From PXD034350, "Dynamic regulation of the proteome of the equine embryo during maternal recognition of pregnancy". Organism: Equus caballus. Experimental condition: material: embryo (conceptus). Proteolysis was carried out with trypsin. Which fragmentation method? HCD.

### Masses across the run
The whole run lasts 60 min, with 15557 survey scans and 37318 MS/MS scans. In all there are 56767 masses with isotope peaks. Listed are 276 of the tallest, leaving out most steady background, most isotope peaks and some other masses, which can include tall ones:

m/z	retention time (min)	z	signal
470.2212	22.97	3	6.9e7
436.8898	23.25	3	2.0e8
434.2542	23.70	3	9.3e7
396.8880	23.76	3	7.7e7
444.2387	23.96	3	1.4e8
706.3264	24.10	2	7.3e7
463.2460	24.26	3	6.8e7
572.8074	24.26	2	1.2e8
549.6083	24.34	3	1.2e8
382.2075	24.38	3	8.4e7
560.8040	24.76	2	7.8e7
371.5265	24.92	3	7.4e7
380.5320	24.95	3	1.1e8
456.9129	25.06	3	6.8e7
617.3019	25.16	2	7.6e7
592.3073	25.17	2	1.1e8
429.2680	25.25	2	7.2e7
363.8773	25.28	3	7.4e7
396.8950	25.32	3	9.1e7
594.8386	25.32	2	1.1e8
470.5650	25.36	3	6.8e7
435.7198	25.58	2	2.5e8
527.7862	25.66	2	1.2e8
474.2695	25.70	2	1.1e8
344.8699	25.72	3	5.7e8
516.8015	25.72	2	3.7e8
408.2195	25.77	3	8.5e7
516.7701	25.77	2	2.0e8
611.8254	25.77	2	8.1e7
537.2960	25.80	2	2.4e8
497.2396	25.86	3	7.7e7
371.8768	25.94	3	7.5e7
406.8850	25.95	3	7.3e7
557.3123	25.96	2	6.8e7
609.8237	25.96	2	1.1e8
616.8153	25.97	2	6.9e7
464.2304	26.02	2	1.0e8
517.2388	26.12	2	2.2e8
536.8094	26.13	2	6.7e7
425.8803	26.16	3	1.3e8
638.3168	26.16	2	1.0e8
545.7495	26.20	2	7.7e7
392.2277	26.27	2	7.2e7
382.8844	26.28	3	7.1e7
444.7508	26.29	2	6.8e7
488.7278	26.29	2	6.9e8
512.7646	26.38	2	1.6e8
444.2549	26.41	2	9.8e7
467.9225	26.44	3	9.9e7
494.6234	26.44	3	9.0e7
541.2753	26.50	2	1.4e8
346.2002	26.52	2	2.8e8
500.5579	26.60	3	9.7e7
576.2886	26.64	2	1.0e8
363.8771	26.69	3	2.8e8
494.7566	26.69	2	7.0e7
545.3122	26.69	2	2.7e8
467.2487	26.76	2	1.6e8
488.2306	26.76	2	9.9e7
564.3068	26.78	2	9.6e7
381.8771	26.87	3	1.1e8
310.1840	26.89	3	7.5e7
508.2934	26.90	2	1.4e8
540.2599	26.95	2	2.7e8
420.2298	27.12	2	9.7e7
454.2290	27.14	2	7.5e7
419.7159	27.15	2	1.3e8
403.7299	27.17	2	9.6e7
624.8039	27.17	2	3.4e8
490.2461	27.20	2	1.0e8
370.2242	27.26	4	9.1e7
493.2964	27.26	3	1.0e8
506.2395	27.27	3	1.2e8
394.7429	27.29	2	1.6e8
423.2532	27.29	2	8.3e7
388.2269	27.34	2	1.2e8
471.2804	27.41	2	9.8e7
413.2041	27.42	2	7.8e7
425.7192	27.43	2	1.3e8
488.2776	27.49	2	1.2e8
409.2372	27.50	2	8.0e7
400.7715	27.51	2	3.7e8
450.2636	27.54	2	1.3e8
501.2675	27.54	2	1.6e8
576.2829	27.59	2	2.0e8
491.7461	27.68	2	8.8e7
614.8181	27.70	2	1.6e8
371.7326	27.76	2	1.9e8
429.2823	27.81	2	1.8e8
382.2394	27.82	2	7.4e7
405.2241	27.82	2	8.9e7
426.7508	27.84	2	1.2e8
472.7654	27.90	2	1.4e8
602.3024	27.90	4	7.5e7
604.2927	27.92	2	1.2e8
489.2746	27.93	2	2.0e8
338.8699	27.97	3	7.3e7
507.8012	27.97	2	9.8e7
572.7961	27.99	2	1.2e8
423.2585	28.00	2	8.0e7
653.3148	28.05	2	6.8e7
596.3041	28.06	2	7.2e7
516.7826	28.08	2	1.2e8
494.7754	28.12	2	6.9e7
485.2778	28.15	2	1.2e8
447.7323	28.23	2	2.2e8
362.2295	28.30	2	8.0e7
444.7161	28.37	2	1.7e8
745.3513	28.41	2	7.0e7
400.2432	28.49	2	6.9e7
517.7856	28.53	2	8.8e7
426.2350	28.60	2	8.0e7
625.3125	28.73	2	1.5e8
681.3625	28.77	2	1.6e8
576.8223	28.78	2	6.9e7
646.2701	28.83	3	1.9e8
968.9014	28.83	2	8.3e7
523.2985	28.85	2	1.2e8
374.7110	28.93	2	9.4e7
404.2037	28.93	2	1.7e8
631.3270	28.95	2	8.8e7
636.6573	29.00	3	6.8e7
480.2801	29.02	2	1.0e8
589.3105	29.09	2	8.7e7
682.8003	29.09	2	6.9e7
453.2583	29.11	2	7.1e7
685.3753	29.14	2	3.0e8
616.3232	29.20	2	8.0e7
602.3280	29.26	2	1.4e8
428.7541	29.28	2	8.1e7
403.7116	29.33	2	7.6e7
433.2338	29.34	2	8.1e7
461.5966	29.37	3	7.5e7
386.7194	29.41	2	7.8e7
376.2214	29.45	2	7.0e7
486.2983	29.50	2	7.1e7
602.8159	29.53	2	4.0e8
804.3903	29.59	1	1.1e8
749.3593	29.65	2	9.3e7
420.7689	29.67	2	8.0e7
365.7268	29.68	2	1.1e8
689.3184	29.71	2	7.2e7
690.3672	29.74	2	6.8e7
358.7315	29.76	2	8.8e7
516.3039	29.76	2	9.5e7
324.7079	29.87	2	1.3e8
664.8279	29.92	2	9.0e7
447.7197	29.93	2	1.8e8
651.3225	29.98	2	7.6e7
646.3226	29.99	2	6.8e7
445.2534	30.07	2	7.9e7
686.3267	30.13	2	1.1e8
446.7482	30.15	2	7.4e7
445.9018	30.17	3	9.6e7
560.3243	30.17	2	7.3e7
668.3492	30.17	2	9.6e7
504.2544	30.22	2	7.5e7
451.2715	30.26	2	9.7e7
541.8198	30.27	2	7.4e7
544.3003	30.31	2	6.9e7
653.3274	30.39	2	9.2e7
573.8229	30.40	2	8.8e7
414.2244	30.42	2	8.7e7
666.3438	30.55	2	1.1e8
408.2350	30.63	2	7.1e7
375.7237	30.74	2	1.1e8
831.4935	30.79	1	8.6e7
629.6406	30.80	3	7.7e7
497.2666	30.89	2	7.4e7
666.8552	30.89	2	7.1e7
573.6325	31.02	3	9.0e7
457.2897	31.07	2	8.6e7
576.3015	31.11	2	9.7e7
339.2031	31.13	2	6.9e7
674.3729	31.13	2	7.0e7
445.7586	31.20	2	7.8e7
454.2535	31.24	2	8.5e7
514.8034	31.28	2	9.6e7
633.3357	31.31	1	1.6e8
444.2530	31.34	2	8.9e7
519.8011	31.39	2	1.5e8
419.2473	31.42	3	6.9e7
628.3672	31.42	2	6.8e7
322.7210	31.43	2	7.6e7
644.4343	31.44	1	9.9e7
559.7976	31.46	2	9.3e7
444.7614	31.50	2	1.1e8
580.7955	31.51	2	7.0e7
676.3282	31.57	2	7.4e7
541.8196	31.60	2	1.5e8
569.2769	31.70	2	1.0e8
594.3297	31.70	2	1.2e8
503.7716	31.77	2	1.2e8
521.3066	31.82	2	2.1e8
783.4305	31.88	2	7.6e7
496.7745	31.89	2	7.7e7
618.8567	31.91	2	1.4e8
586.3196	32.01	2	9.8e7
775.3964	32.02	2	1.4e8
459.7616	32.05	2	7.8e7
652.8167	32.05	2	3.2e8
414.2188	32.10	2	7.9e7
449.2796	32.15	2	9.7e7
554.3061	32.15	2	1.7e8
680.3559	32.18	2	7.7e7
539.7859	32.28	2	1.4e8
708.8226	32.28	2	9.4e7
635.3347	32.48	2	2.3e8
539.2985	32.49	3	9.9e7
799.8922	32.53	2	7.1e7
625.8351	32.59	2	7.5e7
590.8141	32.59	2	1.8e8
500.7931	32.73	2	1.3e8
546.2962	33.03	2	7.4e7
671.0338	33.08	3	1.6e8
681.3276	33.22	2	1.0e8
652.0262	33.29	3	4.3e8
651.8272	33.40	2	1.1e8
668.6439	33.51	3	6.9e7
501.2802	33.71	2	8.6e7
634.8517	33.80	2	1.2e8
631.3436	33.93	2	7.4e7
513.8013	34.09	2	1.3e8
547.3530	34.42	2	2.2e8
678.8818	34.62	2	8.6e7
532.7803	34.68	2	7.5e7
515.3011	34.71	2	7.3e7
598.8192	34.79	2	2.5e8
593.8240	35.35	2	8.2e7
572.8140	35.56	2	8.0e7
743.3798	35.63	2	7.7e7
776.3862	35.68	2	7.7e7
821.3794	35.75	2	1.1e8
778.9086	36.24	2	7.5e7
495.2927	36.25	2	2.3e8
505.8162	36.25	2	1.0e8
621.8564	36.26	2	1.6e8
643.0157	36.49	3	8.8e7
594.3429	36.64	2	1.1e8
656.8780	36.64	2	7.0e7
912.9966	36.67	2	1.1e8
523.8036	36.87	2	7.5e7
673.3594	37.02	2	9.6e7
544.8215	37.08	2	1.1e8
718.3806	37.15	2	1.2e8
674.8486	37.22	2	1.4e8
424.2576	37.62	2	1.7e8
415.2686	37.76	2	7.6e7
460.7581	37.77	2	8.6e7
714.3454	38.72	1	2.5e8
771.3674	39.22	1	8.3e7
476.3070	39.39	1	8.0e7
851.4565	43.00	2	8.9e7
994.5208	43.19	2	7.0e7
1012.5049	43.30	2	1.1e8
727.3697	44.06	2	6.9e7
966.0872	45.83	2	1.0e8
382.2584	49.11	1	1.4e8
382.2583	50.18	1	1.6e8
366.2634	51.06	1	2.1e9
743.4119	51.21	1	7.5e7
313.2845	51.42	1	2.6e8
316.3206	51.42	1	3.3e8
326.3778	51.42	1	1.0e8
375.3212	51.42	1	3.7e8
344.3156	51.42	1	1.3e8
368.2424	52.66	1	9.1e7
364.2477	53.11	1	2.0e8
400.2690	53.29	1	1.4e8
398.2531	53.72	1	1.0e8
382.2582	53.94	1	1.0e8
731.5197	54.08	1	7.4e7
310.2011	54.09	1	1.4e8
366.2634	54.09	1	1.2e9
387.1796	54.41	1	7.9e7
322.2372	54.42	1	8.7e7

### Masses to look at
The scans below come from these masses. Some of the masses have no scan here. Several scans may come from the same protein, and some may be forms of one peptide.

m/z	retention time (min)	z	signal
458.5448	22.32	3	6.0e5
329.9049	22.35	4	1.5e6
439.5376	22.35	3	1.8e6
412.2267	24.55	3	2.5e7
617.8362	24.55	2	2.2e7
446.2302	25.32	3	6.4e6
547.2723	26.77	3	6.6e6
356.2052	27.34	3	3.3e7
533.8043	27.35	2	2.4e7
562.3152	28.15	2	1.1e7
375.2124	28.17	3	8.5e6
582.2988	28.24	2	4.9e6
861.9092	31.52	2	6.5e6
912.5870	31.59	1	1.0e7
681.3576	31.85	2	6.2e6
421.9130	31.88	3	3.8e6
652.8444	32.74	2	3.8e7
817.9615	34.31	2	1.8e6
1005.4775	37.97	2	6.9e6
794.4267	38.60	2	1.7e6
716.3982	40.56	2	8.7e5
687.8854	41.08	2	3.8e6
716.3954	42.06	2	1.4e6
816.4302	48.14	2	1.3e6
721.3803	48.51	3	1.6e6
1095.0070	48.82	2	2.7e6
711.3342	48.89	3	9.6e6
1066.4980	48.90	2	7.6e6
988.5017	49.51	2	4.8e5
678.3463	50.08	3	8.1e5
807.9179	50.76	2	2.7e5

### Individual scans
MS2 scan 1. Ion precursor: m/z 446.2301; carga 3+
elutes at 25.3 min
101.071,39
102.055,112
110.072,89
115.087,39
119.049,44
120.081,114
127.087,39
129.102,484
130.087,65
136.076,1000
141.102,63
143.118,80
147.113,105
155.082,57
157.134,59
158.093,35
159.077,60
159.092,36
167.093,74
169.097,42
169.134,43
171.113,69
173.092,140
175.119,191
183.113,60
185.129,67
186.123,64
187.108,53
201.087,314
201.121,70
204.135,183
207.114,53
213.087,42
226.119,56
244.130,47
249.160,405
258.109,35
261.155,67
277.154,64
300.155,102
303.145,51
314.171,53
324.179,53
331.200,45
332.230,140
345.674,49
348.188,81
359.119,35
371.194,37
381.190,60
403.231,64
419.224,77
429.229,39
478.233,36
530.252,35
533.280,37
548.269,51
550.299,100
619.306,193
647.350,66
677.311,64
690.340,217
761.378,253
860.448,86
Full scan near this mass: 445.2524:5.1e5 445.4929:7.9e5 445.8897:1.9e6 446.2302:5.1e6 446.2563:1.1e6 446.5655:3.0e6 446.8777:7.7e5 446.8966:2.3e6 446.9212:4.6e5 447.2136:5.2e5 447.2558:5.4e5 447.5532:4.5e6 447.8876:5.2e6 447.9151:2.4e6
Top hit: YLAEVAAGDDK(cam)K, probability 60%; alternatively YLAEVAAGDDKK(cam), probability 10%
The fragments leave the site open.
Source protein: Tyrosine 3-monooxygenase/tryptophan 5-monooxygenase activation protein zeta (YWHAZ, A0A9L0SRR1), if the peptide is right
Peak assignments (best match): 102.055 = E immonium, 129.102 = y1-H2O+, 130.087 = y1-NH3+, 136.076 = Y immonium, 143.118 = VA-CO internal, 147.113 = y1+, 157.134 = LA-CO internal, 171.113 = VA internal, 173.092 = AE-CO internal, 185.129 = LA internal, 201.087 = AE internal, 249.160 = a2+, 277.154 = b2+, 300.155 = AEV internal, 314.171 = LAE internal, 332.230 = y2+, 345.674 = y6++, 348.188 = b3+, 359.119 = AGDD internal, 371.194 = AEVA internal, 381.190 = y7++, 619.306 = y5+, 647.350 = b6+, 690.340 = y6+, 761.378 = y7+, 860.448 = y8+

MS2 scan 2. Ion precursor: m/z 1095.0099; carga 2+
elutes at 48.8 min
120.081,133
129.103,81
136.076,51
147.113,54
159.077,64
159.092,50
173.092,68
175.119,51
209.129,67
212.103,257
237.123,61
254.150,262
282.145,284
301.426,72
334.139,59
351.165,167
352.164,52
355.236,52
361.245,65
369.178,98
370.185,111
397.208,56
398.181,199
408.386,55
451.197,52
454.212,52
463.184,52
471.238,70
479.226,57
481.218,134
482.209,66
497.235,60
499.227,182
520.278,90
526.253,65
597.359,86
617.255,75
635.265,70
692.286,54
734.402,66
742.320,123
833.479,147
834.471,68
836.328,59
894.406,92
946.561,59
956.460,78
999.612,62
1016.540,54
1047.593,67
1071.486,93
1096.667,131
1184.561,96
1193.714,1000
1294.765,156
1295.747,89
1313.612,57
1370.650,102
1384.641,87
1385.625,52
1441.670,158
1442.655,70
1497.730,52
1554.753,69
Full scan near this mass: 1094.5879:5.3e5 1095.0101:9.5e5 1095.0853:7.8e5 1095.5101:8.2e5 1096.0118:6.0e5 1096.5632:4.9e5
Top hit: TAFDEAIAE(cam)LDTLSEESYK, probability 40%; alternatively (cam)-TAFDEAIAELDTLSEESYK, probability 25%
The fragments leave the site open.
Source protein: Tyrosine 3-monooxygenase/tryptophan 5-monooxygenase activation protein zeta (YWHAZ, A0A9L0SRR1), if the peptide is right
Peak assignments (best match): 120.081 = F immonium, 129.103 = y1-H2O+, 136.076 = Y immonium, 147.113 = y1+, 173.092 = b2+, 397.208 = y3+, 526.253 = y4+, 617.255 = b6-H2O+, 635.265 = b6+, 742.320 = y6+, 956.460 = y8+, 1071.486 = y9+, 1184.561 = y10+, 1370.650 = y11+, 1441.670 = y12+, 1554.753 = y13+

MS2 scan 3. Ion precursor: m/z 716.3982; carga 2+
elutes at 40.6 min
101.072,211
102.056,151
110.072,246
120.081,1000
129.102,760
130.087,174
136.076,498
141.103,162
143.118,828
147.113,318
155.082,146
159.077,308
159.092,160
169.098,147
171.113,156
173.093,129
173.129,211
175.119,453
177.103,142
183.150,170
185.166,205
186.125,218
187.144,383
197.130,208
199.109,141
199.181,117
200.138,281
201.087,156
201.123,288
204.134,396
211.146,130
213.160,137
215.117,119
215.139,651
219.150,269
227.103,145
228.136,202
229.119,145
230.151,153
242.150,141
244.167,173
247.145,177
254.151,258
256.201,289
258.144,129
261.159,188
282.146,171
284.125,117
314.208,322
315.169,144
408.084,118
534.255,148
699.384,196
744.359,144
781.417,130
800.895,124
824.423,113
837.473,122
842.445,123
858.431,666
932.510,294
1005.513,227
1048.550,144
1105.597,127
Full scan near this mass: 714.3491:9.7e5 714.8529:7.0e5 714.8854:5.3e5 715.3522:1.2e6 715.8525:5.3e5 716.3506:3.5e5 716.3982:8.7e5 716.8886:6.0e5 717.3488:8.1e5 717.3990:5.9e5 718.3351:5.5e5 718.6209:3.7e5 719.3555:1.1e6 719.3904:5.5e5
Top hit: TLVLFPNID(cam)AGSK, probability 70%
Source protein: Bifunctional UDP-N-acetylglucosamine 2-epimerase/N-acetylmannosamine kinase (GNE, A0A5F5PZU5), if the peptide is right
Peak assignments: 120.081 = F immonium, 129.102 = y1-H2O+, 130.087 = y1-NH3+, 147.113 = y1+, 187.144 = a2+, 197.130 = b2-H2O+, 215.139 = b2+, 314.208 = b3+, 315.169 = y6-H2O++, 534.255 = y5+, 744.359 = y7-NH3+, 858.431 = y8+, 1005.513 = y9+

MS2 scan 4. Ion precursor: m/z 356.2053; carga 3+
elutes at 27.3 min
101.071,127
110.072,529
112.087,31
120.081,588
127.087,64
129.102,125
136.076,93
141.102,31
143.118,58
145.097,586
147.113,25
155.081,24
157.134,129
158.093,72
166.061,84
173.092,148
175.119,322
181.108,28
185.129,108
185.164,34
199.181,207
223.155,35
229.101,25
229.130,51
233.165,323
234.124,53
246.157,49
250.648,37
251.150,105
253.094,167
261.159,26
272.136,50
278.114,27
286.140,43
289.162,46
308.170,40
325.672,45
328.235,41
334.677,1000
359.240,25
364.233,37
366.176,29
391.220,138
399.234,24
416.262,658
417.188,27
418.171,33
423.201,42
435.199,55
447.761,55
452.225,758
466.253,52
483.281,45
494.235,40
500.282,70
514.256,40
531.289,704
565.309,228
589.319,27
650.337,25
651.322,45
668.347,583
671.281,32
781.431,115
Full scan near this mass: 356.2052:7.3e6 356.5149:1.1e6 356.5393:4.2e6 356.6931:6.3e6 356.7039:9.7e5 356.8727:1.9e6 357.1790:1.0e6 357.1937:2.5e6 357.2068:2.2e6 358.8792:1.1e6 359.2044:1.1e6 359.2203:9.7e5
Top hit: TALIHDGLAR, probability 99%
Source protein: 40S ribosomal protein S12 (RPS12, A0A3Q2I8Q1)
Peak assignments: 110.072 = H immonium, 112.087 = R-NH3 immonium, 145.097 = a2+, 155.081 = b2-H2O+, 157.134 = AL-CO internal, 158.093 = y1-NH3+, 173.092 = b2+, 175.119 = y1+, 185.129 = AL internal, 223.155 = IH-CO internal, 229.130 = y2-NH3+, 246.157 = y2+, 251.150 = IH internal, 253.094 = HD internal, 286.140 = DGL internal, 325.672 = y6-H2O++, 334.677 = y6++, 359.240 = y3+, 364.233 = LIH internal, 366.176 = IHD internal, 391.220 = y7++, 399.234 = y4-NH3+, 416.262 = y4+, 423.201 = IHDG internal, 447.761 = y8++, 483.281 = y9++, 531.289 = y5+, 650.337 = y6-H2O+, 651.322 = y6-NH3+, 668.347 = y6+, 781.431 = y7+

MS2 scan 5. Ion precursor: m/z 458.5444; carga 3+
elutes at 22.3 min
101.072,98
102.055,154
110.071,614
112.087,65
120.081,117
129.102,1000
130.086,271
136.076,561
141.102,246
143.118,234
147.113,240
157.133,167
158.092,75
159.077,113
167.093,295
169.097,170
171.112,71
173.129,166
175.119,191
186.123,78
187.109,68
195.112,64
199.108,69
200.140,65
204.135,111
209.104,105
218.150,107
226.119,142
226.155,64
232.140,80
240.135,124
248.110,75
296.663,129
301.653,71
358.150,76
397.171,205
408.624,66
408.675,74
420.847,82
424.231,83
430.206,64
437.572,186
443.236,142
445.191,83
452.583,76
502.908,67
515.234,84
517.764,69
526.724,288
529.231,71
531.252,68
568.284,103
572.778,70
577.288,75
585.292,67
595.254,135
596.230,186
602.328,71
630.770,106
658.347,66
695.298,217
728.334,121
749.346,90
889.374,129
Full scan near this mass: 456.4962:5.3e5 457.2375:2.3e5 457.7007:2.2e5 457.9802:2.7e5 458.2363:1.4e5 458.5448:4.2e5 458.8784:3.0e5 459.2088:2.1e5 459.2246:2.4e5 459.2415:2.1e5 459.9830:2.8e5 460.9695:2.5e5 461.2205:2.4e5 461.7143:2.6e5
Top hit: LAHYH(cam)VC(cam)C(cam)TR, probability 90%
Source protein: Bifunctional UDP-N-acetylglucosamine 2-epimerase/N-acetylmannosamine kinase (GNE, A0A5F5PZU5)
Peak assignments: 110.071 = H immonium, 112.087 = R-NH3 immonium, 136.076 = Y immonium, 157.133 = a2+, 158.092 = y1-NH3+, 175.119 = y1+, 397.171 = y8+++, 420.847 = y9+++, 445.191 = y6++, 526.724 = y7++, 595.254 = y8++, 596.230 = y4+, 630.770 = y9++, 695.298 = y5+, 889.374 = y6+

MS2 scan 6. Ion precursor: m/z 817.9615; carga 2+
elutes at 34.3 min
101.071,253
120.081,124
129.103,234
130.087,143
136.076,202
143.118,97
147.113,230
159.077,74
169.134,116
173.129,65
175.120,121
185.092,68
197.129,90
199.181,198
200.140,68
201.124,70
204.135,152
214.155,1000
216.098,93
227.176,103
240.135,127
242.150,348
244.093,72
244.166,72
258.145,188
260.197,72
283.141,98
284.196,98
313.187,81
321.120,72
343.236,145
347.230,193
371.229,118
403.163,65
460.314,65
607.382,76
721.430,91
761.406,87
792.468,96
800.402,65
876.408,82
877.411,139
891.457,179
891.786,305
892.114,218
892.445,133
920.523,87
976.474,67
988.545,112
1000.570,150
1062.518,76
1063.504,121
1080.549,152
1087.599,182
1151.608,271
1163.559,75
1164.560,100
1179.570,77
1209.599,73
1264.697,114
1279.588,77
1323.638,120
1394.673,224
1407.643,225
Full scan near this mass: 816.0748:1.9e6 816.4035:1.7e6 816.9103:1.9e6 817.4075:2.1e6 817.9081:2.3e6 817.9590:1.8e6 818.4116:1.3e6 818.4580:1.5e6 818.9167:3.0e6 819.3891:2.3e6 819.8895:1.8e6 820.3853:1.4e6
Top hit: ISGLIYEE(cam)TRGVLK, probability 35%; alternatively ISGLIYE(cam)ETRGVLK, probability 35%
The fragments leave the site open.
Source protein: Histone H4 (A0A9L0RSJ9), if the peptide is right
Peak assignments (best match): 129.103 = y1-H2O+, 130.087 = y1-NH3+, 136.076 = Y immonium, 147.113 = y1+, 173.129 = a2+, 201.124 = b2+, 240.135 = b3-H2O+, 258.145 = b3+, 260.197 = y2+, 343.236 = a4+, 371.229 = b4+, 988.545 = y8+, 1151.608 = y9+, 1264.697 = y10+

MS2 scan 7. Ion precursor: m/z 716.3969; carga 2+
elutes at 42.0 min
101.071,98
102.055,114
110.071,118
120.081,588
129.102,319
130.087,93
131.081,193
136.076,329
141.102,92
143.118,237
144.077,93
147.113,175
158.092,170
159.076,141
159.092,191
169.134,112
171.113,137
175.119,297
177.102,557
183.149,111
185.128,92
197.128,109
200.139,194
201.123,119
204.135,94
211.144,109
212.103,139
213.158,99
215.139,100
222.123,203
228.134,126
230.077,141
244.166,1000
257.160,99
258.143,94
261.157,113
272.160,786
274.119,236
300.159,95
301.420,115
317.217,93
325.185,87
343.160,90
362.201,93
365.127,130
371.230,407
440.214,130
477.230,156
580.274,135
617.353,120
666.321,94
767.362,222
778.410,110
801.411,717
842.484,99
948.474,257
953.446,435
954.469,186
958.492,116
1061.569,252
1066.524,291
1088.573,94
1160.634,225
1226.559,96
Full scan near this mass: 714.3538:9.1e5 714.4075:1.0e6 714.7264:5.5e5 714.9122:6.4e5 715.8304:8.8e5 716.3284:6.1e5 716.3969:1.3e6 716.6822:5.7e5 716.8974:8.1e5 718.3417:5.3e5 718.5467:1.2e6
Top hit: (cam)-TLVLFPNIDAGSK, probability 85%
Source protein: Bifunctional UDP-N-acetylglucosamine 2-epimerase/N-acetylmannosamine kinase (GNE, A0A5F5PZU5)
Peak assignments: 120.081 = F immonium, 129.102 = y1-H2O+, 130.087 = y1-NH3+, 131.081 = a1+, 147.113 = y1+, 159.076 = b1+, 200.139 = NI-CO internal, 212.103 = PN internal, 213.158 = LV internal, 228.134 = NI internal, 244.166 = a2+, 261.157 = LF internal, 272.160 = b2+, 325.185 = PNI internal, 343.160 = NID internal, 362.201 = y4+, 371.230 = b3+, 440.214 = PNID internal, 477.230 = y5+, 801.411 = y8+, 842.484 = b7+, 948.474 = y9+, 1061.569 = y10+, 1160.634 = y11+

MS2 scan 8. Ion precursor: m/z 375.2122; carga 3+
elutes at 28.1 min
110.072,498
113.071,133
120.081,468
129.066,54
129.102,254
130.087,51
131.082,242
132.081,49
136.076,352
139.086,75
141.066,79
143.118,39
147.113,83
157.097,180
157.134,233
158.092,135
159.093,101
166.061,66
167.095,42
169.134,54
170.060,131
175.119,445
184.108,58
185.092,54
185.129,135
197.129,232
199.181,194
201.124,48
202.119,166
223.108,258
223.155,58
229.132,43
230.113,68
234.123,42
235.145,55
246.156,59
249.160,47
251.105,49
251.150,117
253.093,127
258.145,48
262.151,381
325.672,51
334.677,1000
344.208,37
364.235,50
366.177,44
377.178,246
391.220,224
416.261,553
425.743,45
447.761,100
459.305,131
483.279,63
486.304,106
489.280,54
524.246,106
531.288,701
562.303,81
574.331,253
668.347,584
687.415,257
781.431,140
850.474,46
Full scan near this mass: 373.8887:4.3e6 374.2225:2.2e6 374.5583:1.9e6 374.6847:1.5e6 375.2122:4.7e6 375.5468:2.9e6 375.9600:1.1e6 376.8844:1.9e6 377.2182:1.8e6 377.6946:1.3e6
Relative to scan 4, this peptide measures about 57.02 Da heavier. Recurring here: that scan's y4+, y5+, y6+, y6++, y7+, y7++, y8++ and y9++. Moved by the same mass: that scan's b2+ to 230.113.
Top hit: (cam)-TALIHDGLAR, probability 85%
Source protein: 40S ribosomal protein S12 (RPS12, A0A3Q2I8Q1)
Peak assignments: 110.072 = H immonium, 131.082 = a1+, 157.134 = AL-CO internal, 158.092 = y1-NH3+, 175.119 = y1+, 185.129 = AL internal, 202.119 = a2+, 223.155 = IH-CO internal, 229.132 = y2-NH3+, 230.113 = b2+, 246.156 = y2+, 251.150 = IH internal, 253.093 = HD internal, 325.672 = y6-H2O++, 334.677 = y6++, 364.235 = LIH internal, 366.177 = IHD internal, 391.220 = y7++, 416.261 = y4+, 447.761 = y8++, 483.279 = y9++, 531.288 = y5+, 668.347 = y6+, 781.431 = y7+

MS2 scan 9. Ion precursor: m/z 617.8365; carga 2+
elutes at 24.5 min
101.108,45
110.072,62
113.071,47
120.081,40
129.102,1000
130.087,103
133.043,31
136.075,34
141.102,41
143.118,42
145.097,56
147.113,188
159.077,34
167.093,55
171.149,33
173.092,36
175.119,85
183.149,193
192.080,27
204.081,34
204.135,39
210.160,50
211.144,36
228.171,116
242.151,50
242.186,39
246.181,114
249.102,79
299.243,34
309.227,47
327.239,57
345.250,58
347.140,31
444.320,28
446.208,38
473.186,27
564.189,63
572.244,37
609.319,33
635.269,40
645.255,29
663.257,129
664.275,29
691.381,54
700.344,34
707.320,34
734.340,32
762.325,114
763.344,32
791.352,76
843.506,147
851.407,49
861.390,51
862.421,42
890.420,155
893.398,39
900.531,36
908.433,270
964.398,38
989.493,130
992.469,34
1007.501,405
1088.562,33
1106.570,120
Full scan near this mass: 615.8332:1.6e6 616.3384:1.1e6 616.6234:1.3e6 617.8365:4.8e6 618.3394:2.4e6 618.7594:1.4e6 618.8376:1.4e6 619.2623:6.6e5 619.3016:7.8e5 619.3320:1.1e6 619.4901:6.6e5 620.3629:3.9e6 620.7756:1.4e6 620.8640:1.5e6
Top hit: KVVGC(cam)SC(cam)VVVK, probability 99%
Source protein: 40S ribosomal protein S12 (RPS12, A0A3Q2I8Q1)
Peak assignments: 101.108 = a1+, 129.102 = y1-H2O+, 130.087 = y1-NH3+, 133.043 = C(cam) immonium, 147.113 = y1+, 210.160 = b2-H2O+, 211.144 = b2-NH3+, 228.171 = b2+, 246.181 = y2+, 299.243 = a3+, 309.227 = b3-H2O+, 327.239 = b3+, 345.250 = y3+, 347.140 = SC(cam)V internal, 444.320 = y4+, 446.208 = y8-NH3++, 609.319 = p-NH3++, 691.381 = y6+, 791.352 = b7+, 851.407 = y7+, 890.420 = b8+, 908.433 = y8+, 989.493 = b9+, 1007.501 = y9+, 1088.562 = b10+, 1106.570 = y10+

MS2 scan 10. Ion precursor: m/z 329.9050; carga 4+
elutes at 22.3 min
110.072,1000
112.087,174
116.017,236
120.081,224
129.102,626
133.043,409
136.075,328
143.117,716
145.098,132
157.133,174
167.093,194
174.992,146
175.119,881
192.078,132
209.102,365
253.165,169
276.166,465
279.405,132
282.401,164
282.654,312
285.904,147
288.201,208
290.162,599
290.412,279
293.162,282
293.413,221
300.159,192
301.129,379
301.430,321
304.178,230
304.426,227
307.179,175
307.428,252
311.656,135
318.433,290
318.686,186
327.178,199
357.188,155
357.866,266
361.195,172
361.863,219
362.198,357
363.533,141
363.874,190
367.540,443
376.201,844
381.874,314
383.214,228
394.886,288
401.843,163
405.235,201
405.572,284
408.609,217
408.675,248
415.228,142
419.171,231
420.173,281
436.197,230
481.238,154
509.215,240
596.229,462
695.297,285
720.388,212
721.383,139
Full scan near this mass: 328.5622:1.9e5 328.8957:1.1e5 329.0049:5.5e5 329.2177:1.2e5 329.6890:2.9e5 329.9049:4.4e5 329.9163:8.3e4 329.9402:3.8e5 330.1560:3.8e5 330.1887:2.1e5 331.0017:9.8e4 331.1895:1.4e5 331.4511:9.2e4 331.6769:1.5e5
Against scan 5, this peptide measures about 57.02 Da lighter. The peaks in common include that scan's y1+, y4+ and y5+. Shifted by that mass, divided by the ion's charge: scan 5's y9+++ to 401.843.
Top hit: LAHYHVC(cam)C(cam)TR, probability 99%
Source protein: Bifunctional UDP-N-acetylglucosamine 2-epimerase/N-acetylmannosamine kinase (GNE, A0A5F5PZU5)
Peak assignments: 110.072 = H immonium, 112.087 = R-NH3 immonium, 133.043 = C(cam) immonium, 136.075 = Y immonium, 157.133 = a2+, 175.119 = y1+, 276.166 = y2+, 304.178 = b3-H2O+, 311.656 = b5++, 361.195 = b6++, 401.843 = y9+++, 419.171 = y3-NH3+, 436.197 = y3+, 596.229 = y4+, 695.297 = y5+, 721.383 = b6+

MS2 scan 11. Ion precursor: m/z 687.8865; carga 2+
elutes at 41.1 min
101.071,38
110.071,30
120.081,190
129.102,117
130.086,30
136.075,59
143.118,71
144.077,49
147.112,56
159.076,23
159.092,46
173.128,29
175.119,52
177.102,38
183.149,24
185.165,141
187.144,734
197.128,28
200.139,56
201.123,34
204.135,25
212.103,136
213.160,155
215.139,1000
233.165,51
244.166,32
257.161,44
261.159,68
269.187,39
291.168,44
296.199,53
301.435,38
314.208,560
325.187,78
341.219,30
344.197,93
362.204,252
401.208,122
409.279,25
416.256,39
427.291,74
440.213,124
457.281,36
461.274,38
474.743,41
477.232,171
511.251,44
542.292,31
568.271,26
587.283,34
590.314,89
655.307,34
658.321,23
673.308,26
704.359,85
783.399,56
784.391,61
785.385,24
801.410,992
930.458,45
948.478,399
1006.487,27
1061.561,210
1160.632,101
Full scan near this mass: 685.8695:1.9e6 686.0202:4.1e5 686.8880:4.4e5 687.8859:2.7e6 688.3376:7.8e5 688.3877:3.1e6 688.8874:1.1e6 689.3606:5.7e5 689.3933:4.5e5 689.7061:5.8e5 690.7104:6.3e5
Relative to scan 7, the neutral mass is about 57.02 Da lighter. Shared peaks include scan 7's y1+, y4+, y5+, y8+, y9+, y10+ and y11+. Shifted by that mass: that scan's b2+ to 215.139, b3+ to 314.208.
Top hit: TLVLFPNIDAGSK, probability 99%
Source protein: Bifunctional UDP-N-acetylglucosamine 2-epimerase/N-acetylmannosamine kinase (GNE, A0A5F5PZU5)
Peak assignments: 120.081 = F immonium, 129.102 = y1-H2O+, 130.086 = y1-NH3+, 147.112 = y1+, 185.165 = LV-CO internal, 187.144 = a2+, 197.128 = b2-H2O+, 212.103 = PN internal, 213.160 = LV internal, 215.139 = b2+, 233.165 = LF-CO internal, 261.159 = LF internal, 291.168 = y3+, 296.199 = b3-H2O+, 314.208 = b3+, 325.187 = PNI internal, 344.197 = y4-H2O+, 362.204 = y4+, 401.208 = y8++, 409.279 = b4-H2O+, 427.291 = b4+, 440.213 = PNID internal, 457.281 = VLFP internal, 474.743 = y9++, 477.232 = y5+, 511.251 = PNIDA internal, 568.271 = PNIDAG internal, 590.314 = y6+, 704.359 = y7+, 783.399 = y8-H2O+, 784.391 = y8-NH3+, 801.410 = y8+, 948.478 = y9+, 1061.561 = y10+, 1160.632 = y11+

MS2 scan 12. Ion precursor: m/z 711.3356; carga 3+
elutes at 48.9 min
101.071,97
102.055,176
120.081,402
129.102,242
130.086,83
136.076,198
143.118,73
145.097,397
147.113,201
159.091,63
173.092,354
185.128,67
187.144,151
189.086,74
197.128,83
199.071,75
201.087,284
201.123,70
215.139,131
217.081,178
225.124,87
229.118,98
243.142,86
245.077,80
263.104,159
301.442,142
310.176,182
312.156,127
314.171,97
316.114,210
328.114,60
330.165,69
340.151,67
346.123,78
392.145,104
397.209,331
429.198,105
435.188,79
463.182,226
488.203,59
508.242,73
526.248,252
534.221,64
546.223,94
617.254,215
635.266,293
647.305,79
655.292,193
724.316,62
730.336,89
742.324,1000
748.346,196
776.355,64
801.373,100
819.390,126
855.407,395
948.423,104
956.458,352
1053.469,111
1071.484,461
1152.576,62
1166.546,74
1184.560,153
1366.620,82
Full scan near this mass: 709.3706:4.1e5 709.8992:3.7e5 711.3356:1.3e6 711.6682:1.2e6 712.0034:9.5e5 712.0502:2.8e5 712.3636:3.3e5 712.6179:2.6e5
Top hit: TAFDEAIAELDTLSEESYK, probability 99%
Source protein: Tyrosine 3-monooxygenase/tryptophan 5-monooxygenase activation protein zeta (YWHAZ, A0A9L0SRR1)
Peak assignments: 102.055 = E immonium, 120.081 = F immonium, 129.102 = y1-H2O+, 130.086 = y1-NH3+, 136.076 = Y immonium, 145.097 = a2+, 147.113 = y1+, 173.092 = b2+, 185.128 = AI internal, 187.144 = TL-CO internal, 189.086 = DT-CO internal, 197.128 = TL-H2O internal, 199.071 = DT-H2O internal, 201.087 = EA internal, 201.123 = LS internal, 215.139 = TL internal, 217.081 = DT internal, 229.118 = LD internal, 245.077 = DE internal, 263.104 = FD internal, 310.176 = y2+, 312.156 = LDT-H2O internal, 314.171 = EAI internal, 316.114 = DEA internal, 328.114 = SEE-H2O internal, 330.165 = LDT internal, 346.123 = SEE internal, 392.145 = FDE internal, 397.209 = y3+, 429.198 = DEAI internal, 435.188 = b4+, 463.182 = AFDE internal, 508.242 = y4-H2O+, 526.248 = y4+, 546.223 = b5-H2O+, 617.254 = b6-H2O+, 635.266 = b6+, 655.292 = y5+, 724.316 = y6-H2O+, 730.336 = b7-H2O+, 742.324 = y6+, 748.346 = b7+, 801.373 = b8-H2O+, 819.390 = b8+, 855.407 = y7+, 948.423 = b9+, 956.458 = y8+, 1053.469 = y9-H2O+, 1071.484 = y9+, 1166.546 = y10-H2O+, 1184.560 = y10+, 1366.620 = y12-H2O+

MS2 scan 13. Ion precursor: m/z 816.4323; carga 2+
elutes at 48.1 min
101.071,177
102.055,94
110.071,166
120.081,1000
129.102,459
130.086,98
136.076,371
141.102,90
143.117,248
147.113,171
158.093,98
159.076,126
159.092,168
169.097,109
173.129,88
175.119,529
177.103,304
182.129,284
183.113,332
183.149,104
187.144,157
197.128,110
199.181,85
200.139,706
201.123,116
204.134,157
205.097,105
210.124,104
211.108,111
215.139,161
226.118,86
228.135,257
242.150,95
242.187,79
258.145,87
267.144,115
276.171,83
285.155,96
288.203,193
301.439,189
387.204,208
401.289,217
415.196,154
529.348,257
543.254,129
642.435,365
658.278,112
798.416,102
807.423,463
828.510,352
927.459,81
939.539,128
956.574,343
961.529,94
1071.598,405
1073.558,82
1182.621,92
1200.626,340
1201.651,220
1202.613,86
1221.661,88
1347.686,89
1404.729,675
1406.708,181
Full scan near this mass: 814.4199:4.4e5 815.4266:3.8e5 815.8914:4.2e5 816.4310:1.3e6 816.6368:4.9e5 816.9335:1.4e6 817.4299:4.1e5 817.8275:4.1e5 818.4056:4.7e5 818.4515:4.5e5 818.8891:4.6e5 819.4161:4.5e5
Top hit: QVGFEDQWLQLLR, probability 99%
Source protein: procollagen-lysine 5-dioxygenase (PLOD3, F7B3H1)
Peak assignments: 101.071 = a1+, 102.055 = E immonium, 120.081 = F immonium, 158.093 = y1-NH3+, 159.092 = W immonium, 175.119 = y1+, 177.103 = GF-CO internal, 200.139 = a2+, 205.097 = GF internal, 210.124 = b2-H2O+, 211.108 = b2-NH3+, 228.135 = b2+, 242.150 = LQ internal, 267.144 = b3-H2O+, 285.155 = b3+, 288.203 = y2+, 401.289 = y3+, 415.196 = b4-NH3+, 529.348 = y4+, 543.254 = b5-H2O+, 642.435 = y5+, 658.278 = b6-H2O+, 807.423 = p-H2O++, 828.510 = y6+, 939.539 = y7-NH3+, 956.574 = y7+, 1071.598 = y8+, 1182.621 = y9-H2O+, 1200.626 = y9+, 1347.686 = y10+, 1404.729 = y11+

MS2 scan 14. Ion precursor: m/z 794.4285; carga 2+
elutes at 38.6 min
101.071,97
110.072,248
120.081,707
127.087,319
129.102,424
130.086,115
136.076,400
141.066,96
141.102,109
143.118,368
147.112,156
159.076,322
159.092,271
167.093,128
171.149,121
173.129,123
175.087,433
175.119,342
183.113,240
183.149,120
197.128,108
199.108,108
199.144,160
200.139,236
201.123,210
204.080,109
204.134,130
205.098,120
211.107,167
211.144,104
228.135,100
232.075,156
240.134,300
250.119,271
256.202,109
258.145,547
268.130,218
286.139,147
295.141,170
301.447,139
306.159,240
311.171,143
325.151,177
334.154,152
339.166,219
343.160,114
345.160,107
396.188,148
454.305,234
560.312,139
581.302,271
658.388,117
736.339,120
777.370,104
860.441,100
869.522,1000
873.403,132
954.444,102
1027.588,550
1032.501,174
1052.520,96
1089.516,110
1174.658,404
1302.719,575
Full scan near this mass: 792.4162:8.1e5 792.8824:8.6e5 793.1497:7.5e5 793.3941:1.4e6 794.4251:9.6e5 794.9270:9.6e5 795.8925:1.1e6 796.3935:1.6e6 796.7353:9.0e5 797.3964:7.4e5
Top hit: E(cam)VGAFGTPVINLGTR, probability 65%
Source protein: Bifunctional UDP-N-acetylglucosamine 2-epimerase/N-acetylmannosamine kinase (GNE, A0A5F5PZU5), if the peptide is right
Peak assignments: 120.081 = F immonium, 159.076 = a1+, 175.119 = y1+, 228.135 = VGA internal, 258.145 = a2+, 268.130 = b2-H2O+, 286.139 = b2+, 325.151 = b3-H2O+, 343.160 = b3+, 396.188 = b4-H2O+, 560.312 = y5+, 869.522 = y8+, 1027.588 = y10+, 1174.658 = y11+, 1302.719 = y13+

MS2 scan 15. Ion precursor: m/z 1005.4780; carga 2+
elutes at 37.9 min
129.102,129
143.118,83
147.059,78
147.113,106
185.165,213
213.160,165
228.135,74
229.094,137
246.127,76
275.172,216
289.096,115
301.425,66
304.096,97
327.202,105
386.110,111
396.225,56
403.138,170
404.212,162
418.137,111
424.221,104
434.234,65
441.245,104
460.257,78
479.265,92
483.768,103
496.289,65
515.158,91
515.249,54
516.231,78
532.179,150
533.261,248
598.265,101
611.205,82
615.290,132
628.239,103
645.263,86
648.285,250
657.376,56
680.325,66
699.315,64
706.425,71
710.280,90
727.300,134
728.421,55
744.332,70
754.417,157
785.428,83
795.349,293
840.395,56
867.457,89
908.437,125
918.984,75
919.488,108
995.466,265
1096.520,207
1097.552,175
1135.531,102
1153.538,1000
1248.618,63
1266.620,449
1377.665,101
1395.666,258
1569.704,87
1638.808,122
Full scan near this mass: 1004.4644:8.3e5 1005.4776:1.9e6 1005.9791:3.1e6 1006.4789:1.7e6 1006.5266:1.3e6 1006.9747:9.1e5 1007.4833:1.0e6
Top hit: unknown

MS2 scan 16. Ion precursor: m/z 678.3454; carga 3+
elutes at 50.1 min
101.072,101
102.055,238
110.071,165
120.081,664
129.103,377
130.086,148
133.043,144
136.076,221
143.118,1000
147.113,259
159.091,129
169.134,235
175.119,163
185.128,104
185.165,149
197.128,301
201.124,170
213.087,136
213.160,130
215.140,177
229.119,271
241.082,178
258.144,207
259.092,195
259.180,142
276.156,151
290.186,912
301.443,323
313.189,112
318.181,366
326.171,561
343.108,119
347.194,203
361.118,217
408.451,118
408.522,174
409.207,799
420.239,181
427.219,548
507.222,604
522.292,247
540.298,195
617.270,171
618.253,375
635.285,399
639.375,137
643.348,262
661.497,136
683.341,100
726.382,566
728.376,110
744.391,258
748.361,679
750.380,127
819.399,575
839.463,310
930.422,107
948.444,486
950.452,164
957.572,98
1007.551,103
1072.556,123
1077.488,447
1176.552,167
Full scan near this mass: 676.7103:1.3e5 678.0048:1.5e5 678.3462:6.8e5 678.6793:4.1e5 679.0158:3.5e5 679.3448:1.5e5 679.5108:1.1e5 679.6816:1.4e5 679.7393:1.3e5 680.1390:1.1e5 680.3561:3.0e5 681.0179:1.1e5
Top hit: (cam)-IFPVETLVEEAIQC(cam)AEK, probability 65%
Source protein: Enoyl-CoA hydratase, mitochondrial (ECHS1, A0A9L0TSX4), if the peptide is right
Peak assignments: 101.072 = Q immonium, 102.055 = E immonium, 120.081 = F immonium, 129.103 = y1-H2O+, 130.086 = y1-NH3+, 133.043 = C(cam) immonium, 143.118 = a1+, 147.113 = y1+, 169.134 = PV-CO internal, 185.128 = AI internal, 185.165 = LV-CO internal, 197.128 = PV internal, 201.124 = VE-CO internal, 213.160 = LV internal, 215.140 = TL internal, 229.119 = VE internal, 241.082 = EE-H2O internal, 258.144 = y2-H2O+, 259.092 = EE internal, 276.156 = y2+, 290.186 = a2+, 313.189 = AIQ internal, 318.181 = b2+, 326.171 = PVE internal, 343.108 = C(cam)AE-H2O internal, 347.194 = y3+, 361.118 = C(cam)AE internal, 427.219 = PVET internal, 507.222 = y4+, 617.270 = y5-H2O+, 618.253 = y5-NH3+, 635.285 = y5+, 643.348 = b5+, 726.382 = b6-H2O+, 744.391 = b6+, 748.361 = y6+, 819.399 = y7+, 839.463 = b7-H2O+, 930.422 = y8-H2O+, 948.444 = y8+, 1077.488 = y9+, 1176.552 = y10+

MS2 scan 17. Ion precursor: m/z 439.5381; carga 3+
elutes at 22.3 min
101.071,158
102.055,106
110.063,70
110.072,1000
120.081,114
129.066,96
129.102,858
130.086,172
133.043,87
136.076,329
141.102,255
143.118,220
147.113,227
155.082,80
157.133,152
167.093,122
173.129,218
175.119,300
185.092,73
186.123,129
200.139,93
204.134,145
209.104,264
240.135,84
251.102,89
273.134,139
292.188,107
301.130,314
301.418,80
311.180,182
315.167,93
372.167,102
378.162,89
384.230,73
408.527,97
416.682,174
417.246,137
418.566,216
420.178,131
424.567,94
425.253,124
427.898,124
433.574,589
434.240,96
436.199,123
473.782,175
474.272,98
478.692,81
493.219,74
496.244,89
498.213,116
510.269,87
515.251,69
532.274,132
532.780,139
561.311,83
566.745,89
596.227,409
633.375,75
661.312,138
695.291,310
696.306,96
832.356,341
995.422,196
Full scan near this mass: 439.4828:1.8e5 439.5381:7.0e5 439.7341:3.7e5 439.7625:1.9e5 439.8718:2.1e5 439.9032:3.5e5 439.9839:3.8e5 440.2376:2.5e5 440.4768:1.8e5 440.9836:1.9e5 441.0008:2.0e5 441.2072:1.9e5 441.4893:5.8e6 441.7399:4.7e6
Same neutral mass as scan 10, in a different charge state and at about the same time. The peaks in common include scan 10's y1+, y3+, y4+ and y5+.
Top hit: LAHYHVC(cam)C(cam)TR, probability 99%
Source protein: Bifunctional UDP-N-acetylglucosamine 2-epimerase/N-acetylmannosamine kinase (GNE, A0A5F5PZU5)
Peak assignments: 110.072 = H immonium, 133.043 = C(cam) immonium, 136.076 = Y immonium, 157.133 = a2+, 175.119 = y1+, 372.167 = AHY internal, 378.162 = y8+++, 416.682 = y6++, 436.199 = y3+, 498.213 = y7++, 566.745 = y8++, 596.227 = y4+, 695.291 = y5+, 832.356 = y6+, 995.422 = y7+

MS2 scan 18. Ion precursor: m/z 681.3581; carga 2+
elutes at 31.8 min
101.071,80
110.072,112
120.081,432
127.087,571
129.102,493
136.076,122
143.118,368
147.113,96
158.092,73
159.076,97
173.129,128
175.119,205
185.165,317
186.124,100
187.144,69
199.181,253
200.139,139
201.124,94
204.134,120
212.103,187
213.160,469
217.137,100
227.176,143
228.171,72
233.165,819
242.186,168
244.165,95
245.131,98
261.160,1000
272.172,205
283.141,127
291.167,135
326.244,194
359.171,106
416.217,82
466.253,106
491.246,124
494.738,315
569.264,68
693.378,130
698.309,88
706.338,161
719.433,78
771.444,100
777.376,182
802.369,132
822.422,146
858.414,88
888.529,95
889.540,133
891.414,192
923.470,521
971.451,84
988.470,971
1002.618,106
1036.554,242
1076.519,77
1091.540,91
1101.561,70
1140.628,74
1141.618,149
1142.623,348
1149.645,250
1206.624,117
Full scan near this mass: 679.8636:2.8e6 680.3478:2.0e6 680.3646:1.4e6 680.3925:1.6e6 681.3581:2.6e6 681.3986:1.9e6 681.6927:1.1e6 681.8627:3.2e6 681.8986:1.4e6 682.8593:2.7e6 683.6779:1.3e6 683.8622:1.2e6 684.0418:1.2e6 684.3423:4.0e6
Top hit: FLIPNASQAESK(cam), probability 45%; alternatively FLIPNASQAE(cam)SK, probability 15%
The fragments leave the site open.
Source protein: Tyrosine 3-monooxygenase/tryptophan 5-monooxygenase activation protein zeta (YWHAZ, A0A9L0SRR1), if the peptide is right
Peak assignments (best match): 101.071 = Q immonium, 120.081 = F immonium, 186.124 = y1-H2O+, 204.134 = y1+, 233.165 = a2+, 261.160 = b2+, 283.141 = PNA internal, 291.167 = y2+, 491.246 = y4+, 494.738 = y9++, 569.264 = PNASQA internal, 706.338 = y6+, 777.376 = y7+, 891.414 = y8+, 971.451 = y9-NH3+, 988.470 = y9+, 1101.561 = y10+

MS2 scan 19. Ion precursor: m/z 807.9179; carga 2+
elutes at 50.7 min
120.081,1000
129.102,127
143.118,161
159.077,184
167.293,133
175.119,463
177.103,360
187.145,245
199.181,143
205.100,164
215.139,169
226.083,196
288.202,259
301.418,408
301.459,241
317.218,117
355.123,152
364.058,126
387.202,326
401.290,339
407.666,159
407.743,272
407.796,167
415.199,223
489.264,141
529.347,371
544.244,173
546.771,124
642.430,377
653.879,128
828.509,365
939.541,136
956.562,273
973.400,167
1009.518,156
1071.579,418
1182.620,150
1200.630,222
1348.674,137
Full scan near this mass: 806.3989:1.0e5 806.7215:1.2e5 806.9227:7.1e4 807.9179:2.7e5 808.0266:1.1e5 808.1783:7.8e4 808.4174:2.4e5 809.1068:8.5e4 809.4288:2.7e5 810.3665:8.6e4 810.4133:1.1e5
Relative to scan 13, the neutral mass is about 17.03 Da lighter. The peaks in common include that scan's y2+, y3+, y4+, y5+, y6+, y7+, y8+ and y9+.
Top hit: (pyro)-QVGFEDQWLQLLR, probability 99%
Source protein: procollagen-lysine 5-dioxygenase (PLOD3, F7B3H1)
Peak assignments: 120.081 = F immonium, 175.119 = y1+, 288.202 = y2+, 387.202 = a4+, 401.290 = y3+, 415.199 = b4+, 529.347 = y4+, 544.244 = b5+, 642.430 = y5+, 828.509 = y6+, 939.541 = y7-NH3+, 956.562 = y7+, 973.400 = b8+, 1071.579 = y8+, 1182.620 = y9-H2O+, 1200.630 = y9+

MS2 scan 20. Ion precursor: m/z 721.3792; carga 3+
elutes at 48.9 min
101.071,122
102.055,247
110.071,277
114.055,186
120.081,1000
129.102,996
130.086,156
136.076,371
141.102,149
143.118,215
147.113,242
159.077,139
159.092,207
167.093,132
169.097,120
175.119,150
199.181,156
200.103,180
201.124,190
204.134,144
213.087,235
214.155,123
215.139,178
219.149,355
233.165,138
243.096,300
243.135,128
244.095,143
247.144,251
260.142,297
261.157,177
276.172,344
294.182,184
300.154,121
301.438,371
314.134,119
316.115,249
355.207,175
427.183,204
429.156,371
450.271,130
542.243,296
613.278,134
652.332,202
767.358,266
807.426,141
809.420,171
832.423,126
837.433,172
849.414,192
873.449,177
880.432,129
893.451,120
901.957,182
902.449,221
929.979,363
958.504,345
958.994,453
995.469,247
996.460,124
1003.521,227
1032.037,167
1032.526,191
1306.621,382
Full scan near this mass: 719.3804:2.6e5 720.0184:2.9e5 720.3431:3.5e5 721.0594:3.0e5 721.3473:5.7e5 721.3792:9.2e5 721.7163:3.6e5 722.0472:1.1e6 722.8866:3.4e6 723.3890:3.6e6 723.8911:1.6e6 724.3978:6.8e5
Top hit: VFLENVIRD(cam)AVTYTEHAK, probability 35%
Source protein: Histone H4 (A0A9L0RSJ9), if the peptide is right
Peak assignments: 102.055 = E immonium, 110.071 = H immonium, 120.081 = F immonium, 129.102 = y1-H2O+, 130.086 = y1-NH3+, 136.076 = Y immonium, 147.113 = y1+, 201.124 = y2-NH3+, 219.149 = a2+, 247.144 = b2+, 355.207 = y3+, 837.433 = y14++, 849.414 = y7+, 893.451 = y15-NH3++, 901.957 = y15++, 958.504 = y16++, 1032.037 = y17++

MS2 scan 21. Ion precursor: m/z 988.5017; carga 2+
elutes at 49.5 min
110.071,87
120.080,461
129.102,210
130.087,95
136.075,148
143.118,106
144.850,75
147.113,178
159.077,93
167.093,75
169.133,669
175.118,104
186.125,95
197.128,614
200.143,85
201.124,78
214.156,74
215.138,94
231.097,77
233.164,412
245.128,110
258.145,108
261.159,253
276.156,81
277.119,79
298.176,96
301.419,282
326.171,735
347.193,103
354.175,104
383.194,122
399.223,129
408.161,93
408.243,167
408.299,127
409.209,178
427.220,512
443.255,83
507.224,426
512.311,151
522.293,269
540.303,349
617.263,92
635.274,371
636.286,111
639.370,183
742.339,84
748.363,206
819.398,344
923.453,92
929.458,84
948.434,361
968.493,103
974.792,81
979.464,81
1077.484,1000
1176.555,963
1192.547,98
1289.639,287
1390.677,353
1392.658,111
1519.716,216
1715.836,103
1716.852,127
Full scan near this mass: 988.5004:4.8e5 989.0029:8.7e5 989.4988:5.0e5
Top hit: IFPVETLVEEAIQC(cam)AEK, probability 99%
Source protein: Enoyl-CoA hydratase, mitochondrial (ECHS1, A0A9L0TSX4)
Peak assignments: 120.080 = F immonium, 129.102 = y1-H2O+, 130.087 = y1-NH3+, 147.113 = y1+, 169.133 = PV-CO internal, 197.128 = PV internal, 215.138 = TL internal, 231.097 = ET internal, 233.164 = a2+, 245.128 = FP internal, 258.145 = y2-H2O+, 261.159 = b2+, 276.156 = y2+, 326.171 = PVE internal, 347.193 = y3+, 427.220 = PVET internal, 507.224 = y4+, 540.303 = PVETL internal, 617.263 = y5-H2O+, 635.274 = y5+, 639.370 = PVETLV internal, 748.363 = y6+, 819.398 = y7+, 923.453 = y16-NH3++, 948.434 = y8+, 1077.484 = y9+, 1176.555 = y10+, 1289.639 = y11+, 1390.677 = y12+, 1519.716 = y13+, 1715.836 = y15+, 1716.852 = y15+ isotope

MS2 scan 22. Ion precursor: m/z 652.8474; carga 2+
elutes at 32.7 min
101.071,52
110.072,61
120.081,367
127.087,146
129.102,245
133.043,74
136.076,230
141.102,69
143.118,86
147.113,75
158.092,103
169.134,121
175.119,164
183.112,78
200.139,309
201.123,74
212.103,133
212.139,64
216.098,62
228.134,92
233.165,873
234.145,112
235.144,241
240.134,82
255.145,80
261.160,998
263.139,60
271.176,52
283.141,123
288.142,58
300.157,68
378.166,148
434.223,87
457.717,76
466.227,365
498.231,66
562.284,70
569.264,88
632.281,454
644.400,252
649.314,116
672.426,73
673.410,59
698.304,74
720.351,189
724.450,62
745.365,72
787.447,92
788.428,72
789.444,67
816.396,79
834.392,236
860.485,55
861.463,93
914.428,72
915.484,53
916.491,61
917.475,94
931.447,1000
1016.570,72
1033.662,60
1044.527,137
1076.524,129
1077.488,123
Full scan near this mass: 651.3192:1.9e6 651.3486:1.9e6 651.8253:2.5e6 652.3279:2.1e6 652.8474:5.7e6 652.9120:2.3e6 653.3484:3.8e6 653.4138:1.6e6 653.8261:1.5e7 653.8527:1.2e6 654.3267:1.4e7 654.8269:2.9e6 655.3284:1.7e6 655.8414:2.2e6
Top hit: FLIPNASQAESK, probability 99%
Source protein: Tyrosine 3-monooxygenase/tryptophan 5-monooxygenase activation protein zeta (YWHAZ, A0A9L0SRR1)
Peak assignments: 101.071 = Q immonium, 120.081 = F immonium, 129.102 = y1-H2O+, 147.113 = y1+, 212.103 = PN internal, 216.098 = SQ internal, 233.165 = a2+, 234.145 = y2+, 261.160 = b2+, 283.141 = PNA internal, 434.223 = y4+, 457.717 = y9-NH3++, 466.227 = y9++, 498.231 = PNASQ internal, 562.284 = y5+, 569.264 = PNASQA internal, 632.281 = y6-NH3+, 649.314 = y6+, 720.351 = y7+, 834.392 = y8+, 914.428 = y9-NH3+, 931.447 = y9+, 1044.527 = y10+

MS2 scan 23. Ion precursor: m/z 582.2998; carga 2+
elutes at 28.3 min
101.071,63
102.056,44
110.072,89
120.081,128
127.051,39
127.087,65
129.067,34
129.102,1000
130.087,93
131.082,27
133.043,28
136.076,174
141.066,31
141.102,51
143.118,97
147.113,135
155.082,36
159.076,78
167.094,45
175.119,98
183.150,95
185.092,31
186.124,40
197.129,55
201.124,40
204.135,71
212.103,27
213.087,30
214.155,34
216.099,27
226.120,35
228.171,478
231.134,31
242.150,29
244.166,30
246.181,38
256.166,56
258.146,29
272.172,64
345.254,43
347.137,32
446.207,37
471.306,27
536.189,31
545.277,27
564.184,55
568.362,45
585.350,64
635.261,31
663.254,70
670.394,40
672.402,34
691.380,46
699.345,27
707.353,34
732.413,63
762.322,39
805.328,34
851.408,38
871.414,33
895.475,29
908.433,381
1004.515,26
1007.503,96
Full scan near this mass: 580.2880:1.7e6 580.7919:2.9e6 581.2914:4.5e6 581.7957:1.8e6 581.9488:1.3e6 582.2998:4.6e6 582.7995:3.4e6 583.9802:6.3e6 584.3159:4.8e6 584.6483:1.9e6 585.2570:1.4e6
Compared with scan 9, the neutral mass is about 71.07 Da lighter. Recurring here: that scan's y1+, y2+, y3+, y6+, y7+, y8+ and y9+. Moved by the same mass: that scan's b3+ to 256.166 (b2+ here).
Top hit: (cam)-VVGC(cam)SC(cam)VVVK, probability 90%
Source protein: 40S ribosomal protein S12 (RPS12, A0A3Q2I8Q1)
Peak assignments: 129.102 = a1+, 130.087 = y1-NH3+, 133.043 = C(cam) immonium, 147.113 = y1+, 228.171 = a2+, 246.181 = y2+, 256.166 = b2+, 345.254 = y3+, 347.137 = SC(cam)V internal, 446.207 = y8-NH3++, 691.380 = y6+, 851.408 = y7+, 908.433 = y8+, 1007.503 = y9+

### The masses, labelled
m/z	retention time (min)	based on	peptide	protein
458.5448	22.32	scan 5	LAHYH(cam)VC(cam)C(cam)TR	GNE
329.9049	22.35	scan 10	LAHYHVC(cam)C(cam)TR	GNE
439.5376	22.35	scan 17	LAHYHVC(cam)C(cam)TR	GNE
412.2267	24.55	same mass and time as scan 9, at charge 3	KVVGC(cam)SC(cam)VVVK	RPS12
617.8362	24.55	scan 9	KVVGC(cam)SC(cam)VVVK	RPS12
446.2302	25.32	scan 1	YLAEVAAGDDK(cam)K (uncertain)	YWHAZ, if the peptide is right
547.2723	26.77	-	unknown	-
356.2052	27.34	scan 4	TALIHDGLAR	RPS12
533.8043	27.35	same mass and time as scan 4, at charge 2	TALIHDGLAR	RPS12
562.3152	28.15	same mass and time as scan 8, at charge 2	(cam)-TALIHDGLAR	RPS12
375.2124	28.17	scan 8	(cam)-TALIHDGLAR	RPS12
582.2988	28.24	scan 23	(cam)-VVGC(cam)SC(cam)VVVK	RPS12
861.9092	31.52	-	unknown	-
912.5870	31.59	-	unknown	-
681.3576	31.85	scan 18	FLIPNASQAESK(cam) (only a guess)	YWHAZ, if the peptide is right
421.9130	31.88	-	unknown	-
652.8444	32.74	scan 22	FLIPNASQAESK	YWHAZ
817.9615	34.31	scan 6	ISGLIYEE(cam)TRGVLK (only a guess)	Histone H4 (A0A9L0RSJ9), if the peptide is right
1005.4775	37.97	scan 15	unknown	-
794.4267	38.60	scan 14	E(cam)VGAFGTPVINLGTR (uncertain)	GNE, if the peptide is right
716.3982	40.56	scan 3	TLVLFPNID(cam)AGSK (uncertain)	GNE, if the peptide is right
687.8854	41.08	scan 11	TLVLFPNIDAGSK	GNE
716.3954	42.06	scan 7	(cam)-TLVLFPNIDAGSK	GNE
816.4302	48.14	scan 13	QVGFEDQWLQLLR	PLOD3
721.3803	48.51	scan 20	VFLENVIRD(cam)AVTYTEHAK (only a guess)	Histone H4 (A0A9L0RSJ9), if the peptide is right
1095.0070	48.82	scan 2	TAFDEAIAE(cam)LDTLSEESYK (only a guess)	YWHAZ, if the peptide is right
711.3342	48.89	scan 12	TAFDEAIAELDTLSEESYK	YWHAZ
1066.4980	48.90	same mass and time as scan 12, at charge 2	TAFDEAIAELDTLSEESYK	YWHAZ
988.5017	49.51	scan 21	IFPVETLVEEAIQC(cam)AEK	ECHS1
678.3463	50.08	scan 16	(cam)-IFPVETLVEEAIQC(cam)AEK (uncertain)	ECHS1, if the peptide is right
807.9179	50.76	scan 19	(pyro)-QVGFEDQWLQLLR	PLOD3

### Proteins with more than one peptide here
- Scans 4, 8, 9 and 23: 3 peptides of 40S ribosomal protein S12 (RPS12, A0A3Q2I8Q1). These scans cover residues 58-67 and 136-146 of its 166 residues.
- Scans 5, 7, 10, 11 and 17: 2 peptides of Bifunctional UDP-N-acetylglucosamine 2-epimerase/N-acetylmannosamine kinase (GNE, A0A5F5PZU5). These scans cover residues 184-193 and 278-290 of its 753 residues. Scans 3 and 14 may belong here too.
- Scans 12 and 22: 2 peptides of Tyrosine 3-monooxygenase/tryptophan 5-monooxygenase activation protein zeta (YWHAZ, A0A9L0SRR1). These scans cover residues 115-126 and 205-223 of its 256 residues. Scans 1, 2 and 18 may belong here too.